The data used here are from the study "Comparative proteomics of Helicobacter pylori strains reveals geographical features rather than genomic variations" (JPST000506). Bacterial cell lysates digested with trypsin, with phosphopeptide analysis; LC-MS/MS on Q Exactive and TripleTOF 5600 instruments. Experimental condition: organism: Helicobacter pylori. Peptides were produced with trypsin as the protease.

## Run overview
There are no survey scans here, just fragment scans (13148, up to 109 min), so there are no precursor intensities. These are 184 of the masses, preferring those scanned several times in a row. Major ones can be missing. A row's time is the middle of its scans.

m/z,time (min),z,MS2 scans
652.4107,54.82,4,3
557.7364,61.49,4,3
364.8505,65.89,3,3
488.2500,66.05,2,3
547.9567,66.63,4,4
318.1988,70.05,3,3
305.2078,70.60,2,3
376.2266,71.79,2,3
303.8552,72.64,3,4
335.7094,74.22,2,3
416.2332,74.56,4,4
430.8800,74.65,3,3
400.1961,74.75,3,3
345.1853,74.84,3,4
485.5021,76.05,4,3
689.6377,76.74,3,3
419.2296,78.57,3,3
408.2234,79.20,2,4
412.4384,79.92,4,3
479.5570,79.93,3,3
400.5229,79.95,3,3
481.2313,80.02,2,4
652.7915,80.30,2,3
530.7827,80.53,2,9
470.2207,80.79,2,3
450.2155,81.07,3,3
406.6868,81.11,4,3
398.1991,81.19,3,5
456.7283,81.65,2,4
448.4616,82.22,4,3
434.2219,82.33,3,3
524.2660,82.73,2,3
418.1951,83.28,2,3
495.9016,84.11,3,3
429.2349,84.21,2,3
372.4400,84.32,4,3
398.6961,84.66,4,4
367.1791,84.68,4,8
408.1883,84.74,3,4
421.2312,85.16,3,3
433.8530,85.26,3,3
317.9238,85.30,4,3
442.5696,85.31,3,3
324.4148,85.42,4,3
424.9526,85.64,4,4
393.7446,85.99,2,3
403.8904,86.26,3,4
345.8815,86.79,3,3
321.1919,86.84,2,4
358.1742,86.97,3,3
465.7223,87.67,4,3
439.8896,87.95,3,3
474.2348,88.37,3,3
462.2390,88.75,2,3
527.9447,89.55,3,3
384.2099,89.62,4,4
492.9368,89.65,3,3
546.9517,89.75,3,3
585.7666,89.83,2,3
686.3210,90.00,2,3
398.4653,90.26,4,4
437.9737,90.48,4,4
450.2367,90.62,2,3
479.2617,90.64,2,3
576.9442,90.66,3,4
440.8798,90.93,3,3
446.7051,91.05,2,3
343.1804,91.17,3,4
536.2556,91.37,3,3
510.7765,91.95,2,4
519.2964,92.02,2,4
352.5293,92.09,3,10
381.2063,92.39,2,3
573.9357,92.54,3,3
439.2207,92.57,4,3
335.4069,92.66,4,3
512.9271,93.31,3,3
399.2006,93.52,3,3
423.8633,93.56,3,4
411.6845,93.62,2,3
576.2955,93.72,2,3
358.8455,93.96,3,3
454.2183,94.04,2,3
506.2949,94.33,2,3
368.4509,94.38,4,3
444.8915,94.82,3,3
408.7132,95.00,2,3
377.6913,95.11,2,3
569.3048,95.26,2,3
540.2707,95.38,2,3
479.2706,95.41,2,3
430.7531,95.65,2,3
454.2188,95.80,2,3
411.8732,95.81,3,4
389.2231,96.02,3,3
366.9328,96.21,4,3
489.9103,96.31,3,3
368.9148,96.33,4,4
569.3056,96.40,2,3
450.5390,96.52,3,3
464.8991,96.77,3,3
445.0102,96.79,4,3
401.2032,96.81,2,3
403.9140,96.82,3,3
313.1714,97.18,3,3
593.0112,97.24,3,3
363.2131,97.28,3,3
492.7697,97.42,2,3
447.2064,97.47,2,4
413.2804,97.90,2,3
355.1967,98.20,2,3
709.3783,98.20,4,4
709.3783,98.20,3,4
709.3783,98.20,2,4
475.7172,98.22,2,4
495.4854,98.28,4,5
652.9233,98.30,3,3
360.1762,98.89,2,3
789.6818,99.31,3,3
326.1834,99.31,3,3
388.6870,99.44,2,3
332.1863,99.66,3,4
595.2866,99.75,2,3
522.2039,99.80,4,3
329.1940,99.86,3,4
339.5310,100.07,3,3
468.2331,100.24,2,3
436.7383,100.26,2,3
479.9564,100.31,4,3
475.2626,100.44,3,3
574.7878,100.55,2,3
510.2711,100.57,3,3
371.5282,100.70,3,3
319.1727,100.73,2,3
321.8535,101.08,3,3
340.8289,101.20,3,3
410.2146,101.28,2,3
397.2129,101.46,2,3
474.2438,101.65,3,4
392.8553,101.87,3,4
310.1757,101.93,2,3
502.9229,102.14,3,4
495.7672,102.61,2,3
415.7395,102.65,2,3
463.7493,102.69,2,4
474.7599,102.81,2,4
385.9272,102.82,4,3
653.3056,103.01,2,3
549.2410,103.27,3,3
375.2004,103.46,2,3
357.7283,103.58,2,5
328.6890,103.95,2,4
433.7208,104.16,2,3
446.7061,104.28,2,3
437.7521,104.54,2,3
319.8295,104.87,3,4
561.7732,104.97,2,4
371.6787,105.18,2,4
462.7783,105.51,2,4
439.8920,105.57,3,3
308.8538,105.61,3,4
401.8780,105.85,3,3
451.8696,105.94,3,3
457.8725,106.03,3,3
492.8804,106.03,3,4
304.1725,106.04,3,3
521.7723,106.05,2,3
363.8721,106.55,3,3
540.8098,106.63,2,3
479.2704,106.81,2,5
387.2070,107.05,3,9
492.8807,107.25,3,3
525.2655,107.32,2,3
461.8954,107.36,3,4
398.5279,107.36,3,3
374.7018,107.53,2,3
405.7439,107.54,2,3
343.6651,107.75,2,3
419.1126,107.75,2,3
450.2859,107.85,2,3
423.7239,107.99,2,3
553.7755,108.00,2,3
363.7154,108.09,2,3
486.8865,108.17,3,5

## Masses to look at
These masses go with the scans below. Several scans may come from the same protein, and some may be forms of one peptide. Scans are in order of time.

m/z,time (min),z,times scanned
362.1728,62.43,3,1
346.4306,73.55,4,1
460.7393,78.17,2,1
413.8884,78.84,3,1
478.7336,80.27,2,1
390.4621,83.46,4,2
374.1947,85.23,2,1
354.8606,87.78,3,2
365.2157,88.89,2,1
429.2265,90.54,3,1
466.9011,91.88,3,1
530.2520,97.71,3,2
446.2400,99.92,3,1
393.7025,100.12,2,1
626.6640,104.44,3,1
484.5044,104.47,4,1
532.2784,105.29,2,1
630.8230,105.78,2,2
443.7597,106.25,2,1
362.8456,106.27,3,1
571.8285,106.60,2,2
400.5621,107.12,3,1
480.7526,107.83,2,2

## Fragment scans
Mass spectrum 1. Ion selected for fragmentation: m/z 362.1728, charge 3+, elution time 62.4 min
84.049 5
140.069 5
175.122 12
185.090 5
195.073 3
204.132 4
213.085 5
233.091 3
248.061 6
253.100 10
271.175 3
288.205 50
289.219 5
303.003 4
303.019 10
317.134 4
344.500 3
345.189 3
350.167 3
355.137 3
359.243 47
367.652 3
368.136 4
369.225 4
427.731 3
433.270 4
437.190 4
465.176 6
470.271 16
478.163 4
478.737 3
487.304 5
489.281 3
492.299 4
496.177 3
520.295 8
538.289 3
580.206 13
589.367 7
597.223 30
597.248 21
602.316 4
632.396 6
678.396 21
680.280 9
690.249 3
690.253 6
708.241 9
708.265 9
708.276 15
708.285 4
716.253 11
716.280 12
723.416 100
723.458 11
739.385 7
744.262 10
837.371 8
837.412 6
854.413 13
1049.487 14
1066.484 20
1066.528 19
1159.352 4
Annotation:
y1: 175.122
y2: 288.205
y3: 359.243
y4: 487.304
y5: 602.316
y6: 739.385
y7: 854.413
y2-NH3: 271.175
y4-NH3: 470.271
y7-NH3: 837.371
b2-H2O: 213.085
b4-H2O: 465.176
b4-H2O²⁺: 233.091
b5-H2O: 580.206
b6-H2O: 708.265
Interpretation: ETDHDQAIR
Est. probability: 99%
From: Neuraminyllactose-binding hemagglutinin (DD751_03005, A0A496H7R6)

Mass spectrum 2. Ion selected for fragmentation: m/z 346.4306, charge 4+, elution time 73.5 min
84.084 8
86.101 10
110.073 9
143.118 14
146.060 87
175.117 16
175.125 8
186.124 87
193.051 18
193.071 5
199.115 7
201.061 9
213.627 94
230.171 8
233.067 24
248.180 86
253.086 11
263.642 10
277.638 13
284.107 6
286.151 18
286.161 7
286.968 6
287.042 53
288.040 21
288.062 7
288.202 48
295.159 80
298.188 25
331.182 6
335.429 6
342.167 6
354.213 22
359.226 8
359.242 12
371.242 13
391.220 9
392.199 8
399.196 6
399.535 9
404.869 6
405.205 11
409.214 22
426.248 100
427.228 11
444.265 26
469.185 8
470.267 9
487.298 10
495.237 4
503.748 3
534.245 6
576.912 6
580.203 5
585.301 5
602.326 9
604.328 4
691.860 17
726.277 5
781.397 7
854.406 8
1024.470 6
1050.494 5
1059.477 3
Annotation:
y1: 175.117
y2: 288.202
y3: 359.242
y4: 487.298
y5: 602.326
y7: 854.406
y10³⁺: 404.869
b6: 781.397
b8: 1024.470
b8³⁺: 342.167
y4-NH3: 470.267
y5-NH3: 585.301
y9-NH3²⁺: 534.245
a1: 143.118
immonium H: 110.073
Interpretation: (cam)-IKETDHDQAIR
Est. probability: 30%
Other possibilities: another sequence or form (confidence 70%)
From: Neuraminyllactose-binding hemagglutinin (DD751_03005, A0A496H7R6), if the peptide is right

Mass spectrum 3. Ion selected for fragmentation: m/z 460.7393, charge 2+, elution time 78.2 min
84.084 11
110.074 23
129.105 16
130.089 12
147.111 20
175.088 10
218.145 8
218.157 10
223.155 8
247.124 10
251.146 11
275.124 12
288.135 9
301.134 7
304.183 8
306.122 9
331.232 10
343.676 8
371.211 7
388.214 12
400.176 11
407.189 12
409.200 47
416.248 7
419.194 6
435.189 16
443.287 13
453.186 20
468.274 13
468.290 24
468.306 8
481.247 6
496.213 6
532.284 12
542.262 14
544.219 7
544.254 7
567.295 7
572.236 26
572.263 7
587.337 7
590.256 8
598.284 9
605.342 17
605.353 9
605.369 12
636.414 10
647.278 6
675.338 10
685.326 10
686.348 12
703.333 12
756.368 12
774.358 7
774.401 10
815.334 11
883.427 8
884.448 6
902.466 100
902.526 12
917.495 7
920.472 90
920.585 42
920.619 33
Annotation:
y1: 147.111
y3: 331.232
y4: 468.290
y5: 605.353
b3: 453.186
b4: 590.256
b5: 703.333
b6: 774.358
y1-NH3: 130.089
y6-NH3: 774.401
b4-H2O: 572.236
b5-H2O: 685.326
b6-H2O: 756.368
a2: 288.135
a5: 675.338
precursor: 920.472
immonium H: 110.074
Interpretation: EWHHLAK
Est. probability: 95%
From: Peptide ABC transporter ATP-binding protein (B0X69_07835, A0A4Y4WR23)

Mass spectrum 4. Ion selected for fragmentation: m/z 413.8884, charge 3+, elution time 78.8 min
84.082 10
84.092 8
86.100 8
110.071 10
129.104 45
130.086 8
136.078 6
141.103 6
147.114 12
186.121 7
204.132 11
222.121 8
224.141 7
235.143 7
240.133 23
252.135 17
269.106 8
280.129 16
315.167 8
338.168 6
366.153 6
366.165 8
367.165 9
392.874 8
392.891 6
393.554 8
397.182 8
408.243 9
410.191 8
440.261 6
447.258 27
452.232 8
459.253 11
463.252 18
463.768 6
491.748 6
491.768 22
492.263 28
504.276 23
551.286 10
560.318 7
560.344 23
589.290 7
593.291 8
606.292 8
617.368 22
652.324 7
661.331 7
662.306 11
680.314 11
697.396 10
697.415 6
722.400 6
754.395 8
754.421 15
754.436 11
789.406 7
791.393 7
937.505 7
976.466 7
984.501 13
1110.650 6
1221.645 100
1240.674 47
Annotation:
y1: 147.114
y4: 447.258
y5: 560.344
y6: 754.421
y8²⁺: 491.768
b5: 680.314
y1-H2O: 129.104
y1-NH3: 130.086
b2-H2O: 240.133
b3-NH3: 338.168
b5-H2O: 662.306
b8-H2O: 976.466
a5: 652.324
ISN internal: 315.167
immonium K-NH3: 84.082
immonium H: 110.071
Interpretation: EKPMH(cam)ISNVK
Est. probability: 55%
Other possibilities: EK(cam)PMHISNVK (confidence 5%); (cam)-EKPMHISNVK (confidence 5%); another sequence or form (confidence 35%)
Too few site-determining ions to place the modification firmly.
From: Large ribosomal subunit protein uL24 (rplX, P56049), if the peptide is right

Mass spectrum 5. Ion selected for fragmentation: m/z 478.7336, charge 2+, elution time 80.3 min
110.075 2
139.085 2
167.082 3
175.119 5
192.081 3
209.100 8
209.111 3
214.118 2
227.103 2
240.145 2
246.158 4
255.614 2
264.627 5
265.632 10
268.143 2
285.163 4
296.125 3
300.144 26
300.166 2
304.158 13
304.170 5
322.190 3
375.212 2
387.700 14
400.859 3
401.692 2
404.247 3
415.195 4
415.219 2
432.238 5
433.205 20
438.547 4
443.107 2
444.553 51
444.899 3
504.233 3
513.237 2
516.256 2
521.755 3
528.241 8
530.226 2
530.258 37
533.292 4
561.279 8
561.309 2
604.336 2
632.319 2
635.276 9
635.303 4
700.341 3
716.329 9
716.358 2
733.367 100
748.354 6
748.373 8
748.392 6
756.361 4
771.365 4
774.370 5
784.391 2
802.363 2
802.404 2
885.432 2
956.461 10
Annotation:
y1: 175.119
y2: 246.158
y4: 504.233
y5: 635.276
y6: 748.373
y7: 885.432
b2: 209.100
b3: 322.190
precursor: 956.461
Interpretation: AHIMEEAR
Est. probability: 70%
Other possibilities: another sequence or form (confidence 30%)
From: Urease subunit alpha (ureA, Q9ZMZ4), if the peptide is right

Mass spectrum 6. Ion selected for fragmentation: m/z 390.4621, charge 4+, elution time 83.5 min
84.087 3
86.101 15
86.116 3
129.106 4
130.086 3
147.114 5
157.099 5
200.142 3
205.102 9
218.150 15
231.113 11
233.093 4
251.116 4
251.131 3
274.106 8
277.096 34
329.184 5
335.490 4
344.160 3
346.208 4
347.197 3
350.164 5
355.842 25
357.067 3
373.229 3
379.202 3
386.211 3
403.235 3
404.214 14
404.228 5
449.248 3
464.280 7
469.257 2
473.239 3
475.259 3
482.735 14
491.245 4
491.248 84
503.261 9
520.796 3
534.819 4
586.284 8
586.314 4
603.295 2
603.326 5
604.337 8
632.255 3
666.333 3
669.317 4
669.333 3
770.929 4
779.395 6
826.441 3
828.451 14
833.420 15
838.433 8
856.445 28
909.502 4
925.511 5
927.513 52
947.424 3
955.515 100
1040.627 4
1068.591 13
Annotation:
y1: 147.114
y2: 218.150
y3: 347.197
y4: 404.214
y5: 491.245
y6: 604.337
y13³⁺: 449.248
b7: 856.445
b8: 955.515
b9: 1068.591
y1-NH3: 130.086
y2-H2O: 200.142
y3-H2O: 329.184
y5-H2O: 473.239
y6-H2O: 586.314
b7-H2O: 838.433
b8-H2O²⁺: 469.257
a7: 828.451
a8: 927.513
precursor-NH3⁴⁺: 386.211
SGE internal: 274.106
Interpretation: (cam)-RTNRPSSVISGEAK
Est. probability: 85%
Other possibilities: another sequence or form (confidence 15%)
From: Acetyl-coenzyme A carboxylase carboxyl transferase subunit beta (accD, A0AAE7TRG7)

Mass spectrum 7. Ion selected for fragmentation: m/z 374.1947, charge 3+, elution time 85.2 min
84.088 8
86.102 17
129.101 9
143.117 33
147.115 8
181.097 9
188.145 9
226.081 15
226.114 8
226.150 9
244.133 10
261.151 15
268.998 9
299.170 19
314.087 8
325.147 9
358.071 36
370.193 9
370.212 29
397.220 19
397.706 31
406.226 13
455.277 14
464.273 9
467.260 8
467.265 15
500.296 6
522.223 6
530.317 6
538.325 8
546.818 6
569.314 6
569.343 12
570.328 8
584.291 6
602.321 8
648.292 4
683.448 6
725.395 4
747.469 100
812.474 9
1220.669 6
Annotation: none
Interpretation: no peptide assigned

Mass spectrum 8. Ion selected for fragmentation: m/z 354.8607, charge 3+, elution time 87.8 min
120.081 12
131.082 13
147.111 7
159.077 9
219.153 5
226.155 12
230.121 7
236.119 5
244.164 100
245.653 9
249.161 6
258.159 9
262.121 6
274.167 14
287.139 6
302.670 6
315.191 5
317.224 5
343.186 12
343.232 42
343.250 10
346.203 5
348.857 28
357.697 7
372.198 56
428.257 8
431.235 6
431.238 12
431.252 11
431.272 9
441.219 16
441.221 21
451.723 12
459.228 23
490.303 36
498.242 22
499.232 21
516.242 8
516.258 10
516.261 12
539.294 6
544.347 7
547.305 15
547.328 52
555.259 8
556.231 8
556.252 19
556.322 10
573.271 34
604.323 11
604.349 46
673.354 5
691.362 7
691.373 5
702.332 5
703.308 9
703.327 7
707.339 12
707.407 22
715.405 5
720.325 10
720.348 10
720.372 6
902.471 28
Annotation:
y1: 147.111
y2: 244.164
y3: 343.232
y4: 490.303
y4²⁺: 245.653
y5: 547.328
y5²⁺: 274.167
y6: 604.349
y6²⁺: 302.670
y7: 691.373
b2: 258.159
b3: 372.198
b4: 459.228
b4²⁺: 230.121
b5: 516.258
b6: 573.271
b6²⁺: 287.139
b7: 720.348
y2-H2O: 226.155
y7-H2O: 673.354
b4-H2O: 441.221
b5-H2O: 498.242
b5-NH3: 499.232
b6-H2O: 555.259
b6-NH3: 556.252
b7-H2O: 702.332
b7-NH3: 703.308
a4: 431.235
precursor-H2O³⁺: 348.857
immonium F: 120.081
Interpretation: RTNSGGFVPK
Est. probability: 99%
From: Neuraminyllactose-binding hemagglutinin (DD751_03005, A0A496H7R6)

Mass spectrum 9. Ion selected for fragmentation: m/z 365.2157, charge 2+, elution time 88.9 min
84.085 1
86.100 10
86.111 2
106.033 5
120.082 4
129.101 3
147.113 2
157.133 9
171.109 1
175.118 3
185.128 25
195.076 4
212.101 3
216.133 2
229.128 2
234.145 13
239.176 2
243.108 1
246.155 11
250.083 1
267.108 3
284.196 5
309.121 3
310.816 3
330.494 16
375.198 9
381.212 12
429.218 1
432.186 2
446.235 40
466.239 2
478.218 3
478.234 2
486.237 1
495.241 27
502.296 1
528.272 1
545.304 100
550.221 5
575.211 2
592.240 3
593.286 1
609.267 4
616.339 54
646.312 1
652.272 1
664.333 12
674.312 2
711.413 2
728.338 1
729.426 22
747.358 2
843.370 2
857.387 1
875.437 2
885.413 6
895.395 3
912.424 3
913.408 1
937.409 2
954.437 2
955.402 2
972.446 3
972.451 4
Annotation:
y1: 175.118
y2: 246.155
y3: 375.198
y4: 446.235
y5: 545.304
y6: 616.339
b2: 185.128
b3: 284.196
y2-NH3: 229.128
y5-NH3: 528.272
a2: 157.133
precursor: 729.426
Interpretation: IAVAEAR
Est. probability: 99%
From: Small ribosomal subunit protein uS2 (rpsB, P56009)

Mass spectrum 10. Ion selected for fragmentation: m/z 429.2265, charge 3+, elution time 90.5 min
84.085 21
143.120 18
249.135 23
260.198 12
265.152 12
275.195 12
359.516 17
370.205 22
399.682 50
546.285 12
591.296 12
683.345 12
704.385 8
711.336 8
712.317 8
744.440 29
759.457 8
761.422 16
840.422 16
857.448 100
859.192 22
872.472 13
Annotation: none
Interpretation: none found

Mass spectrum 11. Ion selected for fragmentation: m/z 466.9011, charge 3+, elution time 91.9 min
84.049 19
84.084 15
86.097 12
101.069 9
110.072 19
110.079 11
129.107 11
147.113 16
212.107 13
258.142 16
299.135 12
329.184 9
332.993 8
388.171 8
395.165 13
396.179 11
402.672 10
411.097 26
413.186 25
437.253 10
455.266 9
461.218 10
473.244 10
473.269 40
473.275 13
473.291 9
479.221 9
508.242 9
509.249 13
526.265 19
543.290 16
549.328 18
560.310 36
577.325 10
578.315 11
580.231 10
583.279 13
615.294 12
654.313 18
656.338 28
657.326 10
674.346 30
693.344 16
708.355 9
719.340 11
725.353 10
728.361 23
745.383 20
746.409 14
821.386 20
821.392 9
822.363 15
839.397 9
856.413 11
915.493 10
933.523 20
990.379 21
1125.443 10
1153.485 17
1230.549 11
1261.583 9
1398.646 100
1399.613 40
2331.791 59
Annotation:
y1: 147.113
y4: 473.269
y5: 560.310
y6: 674.346
y7: 745.383
b2: 212.107
b4: 413.186
b5: 526.265
b6: 654.313
b7: 725.353
b8: 839.397
y2-NH3: 258.142
y4-H2O: 455.266
y6-H2O: 656.338
y6-NH3: 657.326
y7-NH3: 728.361
y8-NH3: 856.413
b4-H2O: 395.165
b5-H2O: 508.242
b8-H2O: 821.392
b8-NH3: 822.363
PNS internal: 299.135
SIQ internal: 329.184
immonium L/I: 86.097
immonium Q: 101.069
Interpretation: NPNSIQANSPTQK
Est. probability: 99%
From: a variant or close relative of DNA ligase (ligA, O25336)

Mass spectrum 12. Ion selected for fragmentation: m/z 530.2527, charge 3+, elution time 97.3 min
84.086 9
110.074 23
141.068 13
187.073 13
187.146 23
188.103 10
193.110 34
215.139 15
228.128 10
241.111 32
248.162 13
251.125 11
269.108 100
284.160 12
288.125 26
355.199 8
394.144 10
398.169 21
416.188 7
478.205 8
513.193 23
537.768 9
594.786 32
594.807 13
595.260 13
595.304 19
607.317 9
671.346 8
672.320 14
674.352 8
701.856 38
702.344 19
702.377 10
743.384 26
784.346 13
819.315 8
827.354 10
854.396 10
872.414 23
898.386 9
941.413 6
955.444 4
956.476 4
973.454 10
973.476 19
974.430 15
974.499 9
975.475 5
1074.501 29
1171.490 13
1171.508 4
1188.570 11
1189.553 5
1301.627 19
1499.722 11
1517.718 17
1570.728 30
Annotation:
y2: 248.162
y5: 672.320
y7: 872.414
y8: 973.454
y9: 1074.501
y10: 1188.570
y10²⁺: 594.786
y11: 1301.627
y12²⁺: 701.856
y13: 1517.718
b2: 187.073
y7-H2O: 854.396
y8-H2O: 955.444
y10-NH3: 1171.508
y13-H2O: 1499.722
immonium H: 110.074
Interpretation: ADTINTTEATH(cam)ETK
Est. probability: 60%
Other possibilities: ADTINTTEATHE(cam)TK (confidence 10%); another sequence or form (confidence 30%)
Too few site-determining ions to place the modification firmly.
From: CagZeta protein (cagZeta, E0WJ53), if the peptide is right

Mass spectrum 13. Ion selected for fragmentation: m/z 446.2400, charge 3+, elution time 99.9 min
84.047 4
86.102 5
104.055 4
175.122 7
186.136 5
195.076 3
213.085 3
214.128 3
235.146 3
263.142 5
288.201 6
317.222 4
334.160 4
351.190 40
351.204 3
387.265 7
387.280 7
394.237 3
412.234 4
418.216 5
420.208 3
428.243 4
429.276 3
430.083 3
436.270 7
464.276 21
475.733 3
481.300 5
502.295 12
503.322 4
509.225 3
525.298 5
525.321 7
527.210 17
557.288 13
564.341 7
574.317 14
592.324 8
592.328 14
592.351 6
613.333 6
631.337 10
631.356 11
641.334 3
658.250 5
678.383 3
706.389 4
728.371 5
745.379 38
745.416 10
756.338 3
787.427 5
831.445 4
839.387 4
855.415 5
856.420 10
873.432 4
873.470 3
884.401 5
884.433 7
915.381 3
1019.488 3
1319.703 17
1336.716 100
Annotation:
y1: 175.122
y2: 288.201
y3: 387.265
y4: 502.295
y5: 631.337
y6: 745.379
y7: 873.432
b1: 214.128
b2: 351.190
b3: 464.276
b4: 592.328
b6²⁺: 418.216
b7²⁺: 475.733
y5-H2O: 613.333
y6-NH3: 728.371
y7-H2O: 855.415
y7-NH3: 856.420
b2-NH3: 334.160
b4-H2O: 574.317
a1: 186.136
a3: 436.270
Interpretation: (cam)-RHIQNEDVLR
Est. probability: 90%
From: Pyridoxine 5'-phosphate synthase (pdxJ, A0A6F8EW83)

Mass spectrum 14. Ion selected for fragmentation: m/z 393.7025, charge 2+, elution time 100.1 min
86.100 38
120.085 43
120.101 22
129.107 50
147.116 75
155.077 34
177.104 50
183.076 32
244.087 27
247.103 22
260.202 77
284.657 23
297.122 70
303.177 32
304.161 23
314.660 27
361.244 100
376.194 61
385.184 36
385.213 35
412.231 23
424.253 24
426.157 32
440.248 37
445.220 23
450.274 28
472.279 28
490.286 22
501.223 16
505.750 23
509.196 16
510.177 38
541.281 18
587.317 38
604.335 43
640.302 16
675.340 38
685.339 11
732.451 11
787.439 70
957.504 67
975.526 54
Annotation:
y2: 260.202
y3: 361.244
y4: 490.286
y5: 604.335
b2: 183.076
b3: 297.122
b4: 426.157
b6: 640.302
y4-H2O: 472.279
b5-H2O: 509.196
b5-NH3: 510.177
precursor-NH3²⁺: 385.184
Interpretation: (pyro)-QANETLK
Est. probability: 98%
From: Small ribosomal subunit protein uS2 (rpsB, P56009)

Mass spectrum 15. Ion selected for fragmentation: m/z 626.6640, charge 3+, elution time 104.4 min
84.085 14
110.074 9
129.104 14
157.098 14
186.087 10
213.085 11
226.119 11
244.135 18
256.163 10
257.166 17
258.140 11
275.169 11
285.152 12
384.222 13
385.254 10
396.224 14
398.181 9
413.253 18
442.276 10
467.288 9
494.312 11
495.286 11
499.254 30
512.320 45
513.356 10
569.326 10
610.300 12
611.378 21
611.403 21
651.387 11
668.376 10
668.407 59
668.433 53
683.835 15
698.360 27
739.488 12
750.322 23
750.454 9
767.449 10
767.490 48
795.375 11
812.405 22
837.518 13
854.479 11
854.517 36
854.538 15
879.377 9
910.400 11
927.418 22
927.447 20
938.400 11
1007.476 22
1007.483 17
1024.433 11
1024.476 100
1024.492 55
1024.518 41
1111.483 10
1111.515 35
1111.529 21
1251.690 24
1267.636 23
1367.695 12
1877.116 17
Annotation:
y2: 275.169
y4: 499.254
y6: 698.360
y7: 812.405
y8: 927.418
y9: 1024.476
y10: 1111.515
y13²⁺: 683.835
b4: 413.253
b5: 512.320
b6: 611.378
b7: 668.407
b8: 767.490
b9: 854.517
b13: 1251.690
y1-H2O: 129.104
y2-NH3: 258.140
y5-NH3: 610.300
y7-NH3: 795.375
y8-NH3: 910.400
b2-NH3: 226.119
b4-NH3: 396.224
b5-H2O: 494.312
b5-NH3: 495.286
b7-NH3: 651.387
b8-NH3: 750.454
b10-H2O²⁺: 467.288
a4: 385.254
a8: 739.488
VG internal: 157.098
NA internal: 186.087
PD internal: 213.085
NAVV internal: 384.222
Interpretation: KNAVVVGVSPDNAQSHQK
Est. probability: 99%
From: Putative peroxiredoxin bcp (bcp, A0ABD7CAH1)

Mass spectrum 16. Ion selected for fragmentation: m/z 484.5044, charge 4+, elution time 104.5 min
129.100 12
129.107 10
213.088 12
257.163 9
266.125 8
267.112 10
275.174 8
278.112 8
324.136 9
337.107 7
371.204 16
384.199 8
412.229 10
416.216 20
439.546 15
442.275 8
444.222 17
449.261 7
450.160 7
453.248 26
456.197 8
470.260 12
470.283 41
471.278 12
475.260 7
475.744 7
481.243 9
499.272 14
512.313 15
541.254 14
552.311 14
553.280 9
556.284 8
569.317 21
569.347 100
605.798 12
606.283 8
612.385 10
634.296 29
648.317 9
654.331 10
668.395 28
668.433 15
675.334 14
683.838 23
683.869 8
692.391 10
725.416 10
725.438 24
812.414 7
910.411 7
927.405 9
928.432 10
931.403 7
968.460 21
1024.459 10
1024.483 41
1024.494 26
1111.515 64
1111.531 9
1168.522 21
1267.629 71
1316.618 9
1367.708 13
Relative to scan 15, this peptide measures about 57.02 Da heavier. Recurring here: that scan's y2, y7, y9, y10 and y13²⁺. Moved by the same mass: that scan's b5 to 569.347, b7 to 725.438.
Annotation:
y2: 275.174
y3: 412.229
y7: 812.414
y9: 1024.483
y10: 1111.515
y11²⁺: 605.798
y12²⁺: 634.296
y13²⁺: 683.838
b3: 371.204
b5: 569.347
b7: 725.438
y2-H2O: 257.163
y4-H2O: 481.243
y8-NH3: 910.411
y13-NH3²⁺: 675.334
b4-NH3: 453.248
b5-NH3: 552.311
Interpretation: (cam)-KNAVVVGVSPDNAQSHQK
Est. probability: 60%
Other possibilities: K(cam)NAVVVGVSPDNAQSHQK (confidence 5%); another sequence or form (confidence 35%)
Too few site-determining ions to place the modification firmly.
From: Putative peroxiredoxin bcp (bcp, A0ABD7CAH1), if the peptide is right

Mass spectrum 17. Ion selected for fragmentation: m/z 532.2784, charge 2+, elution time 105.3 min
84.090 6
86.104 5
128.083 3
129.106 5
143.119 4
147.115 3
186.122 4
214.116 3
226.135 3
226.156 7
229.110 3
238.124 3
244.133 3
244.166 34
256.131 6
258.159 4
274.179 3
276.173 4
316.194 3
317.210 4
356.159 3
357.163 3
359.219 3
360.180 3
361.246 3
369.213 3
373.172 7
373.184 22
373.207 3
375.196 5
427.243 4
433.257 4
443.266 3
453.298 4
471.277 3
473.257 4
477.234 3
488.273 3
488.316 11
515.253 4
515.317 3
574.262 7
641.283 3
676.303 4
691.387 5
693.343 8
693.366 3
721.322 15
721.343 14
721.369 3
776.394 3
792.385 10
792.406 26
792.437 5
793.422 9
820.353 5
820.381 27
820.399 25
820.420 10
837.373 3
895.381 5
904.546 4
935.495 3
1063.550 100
Relative to scan 8, the neutral mass is about 0.98 Da heavier. The peaks in common include scan 8's b2, y1, y2 and y7. Shifted by that mass: that scan's b3 to 373.184, b6 to 574.262, b7 to 721.322.
Annotation:
y1: 147.115
y2: 244.166
y7: 691.387
b2: 258.159
b3: 373.184
b6: 574.262
b7: 721.322
b8: 820.399
y2-H2O: 226.156
b3-NH3: 356.159
a8: 792.406
Interpretation: RTN(deam)SGGFVPK
Est. probability: 99%
From: Neuraminyllactose-binding hemagglutinin (DD751_03005, A0A496H7R6)

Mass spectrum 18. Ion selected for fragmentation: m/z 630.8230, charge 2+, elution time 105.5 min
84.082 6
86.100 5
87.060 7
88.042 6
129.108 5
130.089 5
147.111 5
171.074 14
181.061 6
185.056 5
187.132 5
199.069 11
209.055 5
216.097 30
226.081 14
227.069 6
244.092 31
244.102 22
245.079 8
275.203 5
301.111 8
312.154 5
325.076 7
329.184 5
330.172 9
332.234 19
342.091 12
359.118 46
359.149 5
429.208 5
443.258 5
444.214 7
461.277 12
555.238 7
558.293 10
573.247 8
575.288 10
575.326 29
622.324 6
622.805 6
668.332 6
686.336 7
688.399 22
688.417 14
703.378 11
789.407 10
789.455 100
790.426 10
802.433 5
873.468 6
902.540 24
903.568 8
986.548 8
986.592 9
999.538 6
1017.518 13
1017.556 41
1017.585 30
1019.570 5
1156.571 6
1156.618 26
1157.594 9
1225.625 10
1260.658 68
Annotation:
y1: 147.111
y2: 275.203
y3: 332.234
y4: 461.277
y5: 575.326
y6: 688.399
y7: 789.455
y8: 902.540
y9: 1017.556
b2: 244.092
b3: 359.118
b5: 573.247
b6: 686.336
y4-H2O: 443.258
y5-NH3: 558.293
y9-H2O: 999.538
b2-H2O: 226.081
b2-NH3: 227.069
b3-NH3: 342.091
b5-H2O: 555.238
b6-H2O: 668.332
a2: 216.097
precursor-NH3²⁺: 622.324
ED internal: 245.079
TIN internal: 329.184
NEGK internal: 429.208
immonium K-NH3: 84.082
Interpretation: NEDITINEGKK
Est. probability: 99%
From: Urease subunit alpha (ureA, Q9ZMZ4)

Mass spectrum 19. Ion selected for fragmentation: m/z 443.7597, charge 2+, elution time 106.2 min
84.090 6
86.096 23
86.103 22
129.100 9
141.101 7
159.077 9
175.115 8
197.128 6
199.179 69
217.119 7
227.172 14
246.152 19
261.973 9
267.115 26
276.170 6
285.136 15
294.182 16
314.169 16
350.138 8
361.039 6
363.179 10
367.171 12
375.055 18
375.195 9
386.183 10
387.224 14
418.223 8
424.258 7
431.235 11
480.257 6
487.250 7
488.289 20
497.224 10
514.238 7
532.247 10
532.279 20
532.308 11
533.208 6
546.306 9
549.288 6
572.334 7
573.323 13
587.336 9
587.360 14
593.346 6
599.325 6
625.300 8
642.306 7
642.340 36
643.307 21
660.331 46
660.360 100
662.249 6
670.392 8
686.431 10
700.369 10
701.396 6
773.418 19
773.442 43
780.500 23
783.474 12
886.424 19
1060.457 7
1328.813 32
Annotation:
y2: 294.182
y3: 431.235
y4: 532.279
y6: 773.442
y6²⁺: 387.224
b2: 227.172
b5: 593.346
y2-H2O: 276.170
y5-H2O: 642.340
y5-NH3: 643.307
a2: 199.179
QTH internal: 367.171
THF internal: 386.183
IQTH internal: 480.257
QTHF internal: 514.238
immonium L/I: 86.096
Interpretation: IIQTHFK
Est. probability: 95%
From: Potassium transporter TrkA (F7218_00895, A0A7K1NZ18)

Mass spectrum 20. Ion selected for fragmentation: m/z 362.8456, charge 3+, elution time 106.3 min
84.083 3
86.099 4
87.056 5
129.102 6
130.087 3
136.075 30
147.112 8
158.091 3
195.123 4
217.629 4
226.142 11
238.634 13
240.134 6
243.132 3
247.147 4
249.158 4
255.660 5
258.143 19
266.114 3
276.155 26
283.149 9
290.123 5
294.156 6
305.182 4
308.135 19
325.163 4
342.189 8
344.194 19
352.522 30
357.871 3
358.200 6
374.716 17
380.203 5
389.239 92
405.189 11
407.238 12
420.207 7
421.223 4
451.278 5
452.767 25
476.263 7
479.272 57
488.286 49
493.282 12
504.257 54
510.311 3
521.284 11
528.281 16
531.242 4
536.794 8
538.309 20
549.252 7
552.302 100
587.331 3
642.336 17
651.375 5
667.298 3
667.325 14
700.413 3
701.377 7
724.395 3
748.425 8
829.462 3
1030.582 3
Annotation:
y1: 147.112
y3: 305.182
y4: 420.207
y5: 549.252
b2: 294.156
b3: 407.238
b5: 667.325
y1-NH3: 130.087
y5-H2O: 531.242
b5-H2O²⁺: 325.163
a1: 129.102
immonium L/I: 86.099
Interpretation: (cam)-VHLMEDSAK
Est. probability: 30%
Other possibilities: VH(cam)LMEDSAK (confidence 10%); another sequence or form (confidence 60%)
Too few site-determining ions to place the modification firmly.
From: Hemolysin (B0X41_04830, A0AB36KBG7), if the peptide is right

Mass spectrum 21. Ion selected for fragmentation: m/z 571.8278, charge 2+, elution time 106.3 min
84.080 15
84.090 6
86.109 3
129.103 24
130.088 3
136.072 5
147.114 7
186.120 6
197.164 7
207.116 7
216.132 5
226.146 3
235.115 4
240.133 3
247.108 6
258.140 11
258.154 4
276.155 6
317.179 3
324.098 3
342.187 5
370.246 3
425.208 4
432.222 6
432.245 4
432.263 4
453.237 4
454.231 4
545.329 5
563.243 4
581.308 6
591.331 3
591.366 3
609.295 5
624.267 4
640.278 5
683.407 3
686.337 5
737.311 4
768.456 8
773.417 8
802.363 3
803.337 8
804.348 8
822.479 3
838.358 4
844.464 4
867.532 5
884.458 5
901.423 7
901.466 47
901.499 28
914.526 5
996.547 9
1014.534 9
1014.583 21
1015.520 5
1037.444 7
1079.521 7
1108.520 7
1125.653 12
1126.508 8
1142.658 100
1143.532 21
Annotation:
y1: 147.114
y2: 276.155
y4: 432.245
y5: 545.329
y7: 773.417
y8: 844.464
y9: 901.466
b4: 370.246
b10: 996.547
y1-H2O: 129.103
y1-NH3: 130.088
y2-H2O: 258.140
y9-NH3: 884.458
b6-NH3: 581.308
precursor: 1142.658
immonium K-NH3: 84.080
Interpretation: KIGANNIGVEK
Est. probability: 99%
From: Large ribosomal subunit protein bL19 (rplS, P56044)

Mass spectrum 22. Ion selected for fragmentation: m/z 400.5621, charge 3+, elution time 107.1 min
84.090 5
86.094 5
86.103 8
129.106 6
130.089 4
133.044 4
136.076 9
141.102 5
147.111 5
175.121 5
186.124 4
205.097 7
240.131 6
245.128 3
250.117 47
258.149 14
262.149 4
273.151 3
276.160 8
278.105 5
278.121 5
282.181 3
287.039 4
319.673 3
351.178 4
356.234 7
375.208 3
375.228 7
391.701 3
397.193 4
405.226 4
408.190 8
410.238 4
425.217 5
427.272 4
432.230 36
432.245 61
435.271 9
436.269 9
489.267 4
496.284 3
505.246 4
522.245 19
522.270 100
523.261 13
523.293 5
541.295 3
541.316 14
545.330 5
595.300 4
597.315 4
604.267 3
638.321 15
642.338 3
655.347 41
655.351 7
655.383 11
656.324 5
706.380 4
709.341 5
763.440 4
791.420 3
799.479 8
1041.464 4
Relative to scan 21, the neutral mass is about 57.02 Da heavier. Recurring here: that scan's y1, y2, y4 and y5. Moved by the same mass: that scan's b4 to 427.272.
Annotation:
y1: 147.111
y2: 276.160
y3: 375.228
y4: 432.245
y5: 545.330
b1: 186.124
b3: 356.234
b4: 427.272
b5: 541.316
b6: 655.351
y1-NH3: 130.089
y2-H2O: 258.149
y6-NH3: 642.338
b2-NH3: 282.181
b2-H2O²⁺: 141.102
b4-NH3: 410.238
b5-H2O: 523.293
b5-H2O²⁺: 262.149
b6-NH3: 638.321
b6-NH3²⁺: 319.673
immonium L/I: 86.094
Interpretation: (cam)-KIGANNIGVEK
Est. probability: 75%
Other possibilities: K(cam)IGANNIGVEK (confidence 15%)
Too few site-determining ions to place the modification firmly.
From: Large ribosomal subunit protein bL19 (rplS, P56044)

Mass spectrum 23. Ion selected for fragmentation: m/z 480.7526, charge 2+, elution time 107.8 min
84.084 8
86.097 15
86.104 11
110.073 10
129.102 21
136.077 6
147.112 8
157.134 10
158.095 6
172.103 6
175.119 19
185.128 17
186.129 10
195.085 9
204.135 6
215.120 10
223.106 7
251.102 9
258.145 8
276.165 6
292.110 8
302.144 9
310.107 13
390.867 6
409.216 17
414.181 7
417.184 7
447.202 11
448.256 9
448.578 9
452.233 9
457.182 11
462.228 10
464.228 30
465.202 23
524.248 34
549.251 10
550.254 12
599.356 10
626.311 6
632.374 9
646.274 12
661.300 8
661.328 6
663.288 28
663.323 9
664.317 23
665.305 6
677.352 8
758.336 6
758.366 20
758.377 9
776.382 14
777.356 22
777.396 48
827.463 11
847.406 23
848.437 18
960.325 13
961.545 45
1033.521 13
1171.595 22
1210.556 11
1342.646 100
Annotation:
y1: 147.112
y4: 462.228
y5: 549.251
y6: 663.288
y7: 776.382
y8: 847.406
b2: 185.128
y1-H2O: 129.102
y2-H2O: 258.145
y6-NH3: 646.274
y7-H2O: 758.366
a2: 157.134
immonium L/I: 86.097
Interpretation: LALNSGEEK
Est. probability: 99%
From: Peptide ABC transporter ATP-binding protein (B0X69_07835, A0A4Y4WR23)

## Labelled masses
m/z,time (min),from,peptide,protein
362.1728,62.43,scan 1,ETDHDQAIR,Neuraminyllactose-binding hemagglutinin (A0A496H7R6)
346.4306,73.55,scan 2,(cam)-IKETDHDQAIR (only a guess),"Neuraminyllactose-binding hemagglutinin (A0A496H7R6), if the peptide is right"
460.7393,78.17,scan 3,EWHHLAK,Peptide ABC transporter ATP-binding protein (A0A4Y4WR23)
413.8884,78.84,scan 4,EKPMH(cam)ISNVK (uncertain),"rplX, if the peptide is right"
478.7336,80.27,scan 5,AHIMEEAR (uncertain),"ureA, if the peptide is right"
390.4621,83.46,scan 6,(cam)-RTNRPSSVISGEAK,accD
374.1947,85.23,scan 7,unassigned,-
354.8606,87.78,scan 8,RTNSGGFVPK,Neuraminyllactose-binding hemagglutinin (A0A496H7R6)
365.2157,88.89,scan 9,IAVAEAR,rpsB
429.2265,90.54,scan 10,unassigned,-
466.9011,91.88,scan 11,NPNSIQANSPTQK,a variant or close relative of ligA
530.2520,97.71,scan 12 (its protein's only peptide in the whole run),ADTINTTEATH(cam)ETK (uncertain),"cagZeta, if the peptide is right (rests on one peptide)"
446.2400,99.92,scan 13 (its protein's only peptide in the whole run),(cam)-RHIQNEDVLR,pdxJ (rests on one peptide)
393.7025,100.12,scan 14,(pyro)-QANETLK,rpsB
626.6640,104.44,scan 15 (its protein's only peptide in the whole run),KNAVVVGVSPDNAQSHQK,bcp (rests on one peptide)
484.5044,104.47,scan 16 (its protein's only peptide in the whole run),(cam)-KNAVVVGVSPDNAQSHQK (uncertain),"bcp, if the peptide is right (rests on one peptide)"
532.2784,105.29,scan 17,RTN(deam)SGGFVPK,Neuraminyllactose-binding hemagglutinin (A0A496H7R6)
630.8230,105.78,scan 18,NEDITINEGKK,ureA
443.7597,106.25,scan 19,IIQTHFK,Potassium transporter TrkA (A0A7K1NZ18)
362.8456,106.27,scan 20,(cam)-VHLMEDSAK (only a guess),"Hemolysin (A0AB36KBG7), if the peptide is right"
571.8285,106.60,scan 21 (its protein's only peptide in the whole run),KIGANNIGVEK,rplS (rests on one peptide)
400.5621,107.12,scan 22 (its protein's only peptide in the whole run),(cam)-KIGANNIGVEK (site uncertain),rplS (rests on one peptide)
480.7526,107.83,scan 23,LALNSGEEK,Peptide ABC transporter ATP-binding protein (A0A4Y4WR23)

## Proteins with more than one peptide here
- Scans 1, 8 and 17: 2 peptides of Neuraminyllactose-binding hemagglutinin (DD751_03005, A0A496H7R6). These scans cover residues 187-196 and 204-212 of its 249 residues. Scan 2 may belong here too.
- Scans 3 and 23: 2 peptides of Peptide ABC transporter ATP-binding protein (B0X69_07835, A0A4Y4WR23). These scans cover residues 321-329 and 386-392 of its 516 residues.
- Scans 9 and 14: 2 peptides of Small ribosomal subunit protein uS2 (rpsB, P56009). These scans cover residues 73-79 and 169-175 of its 264 residues.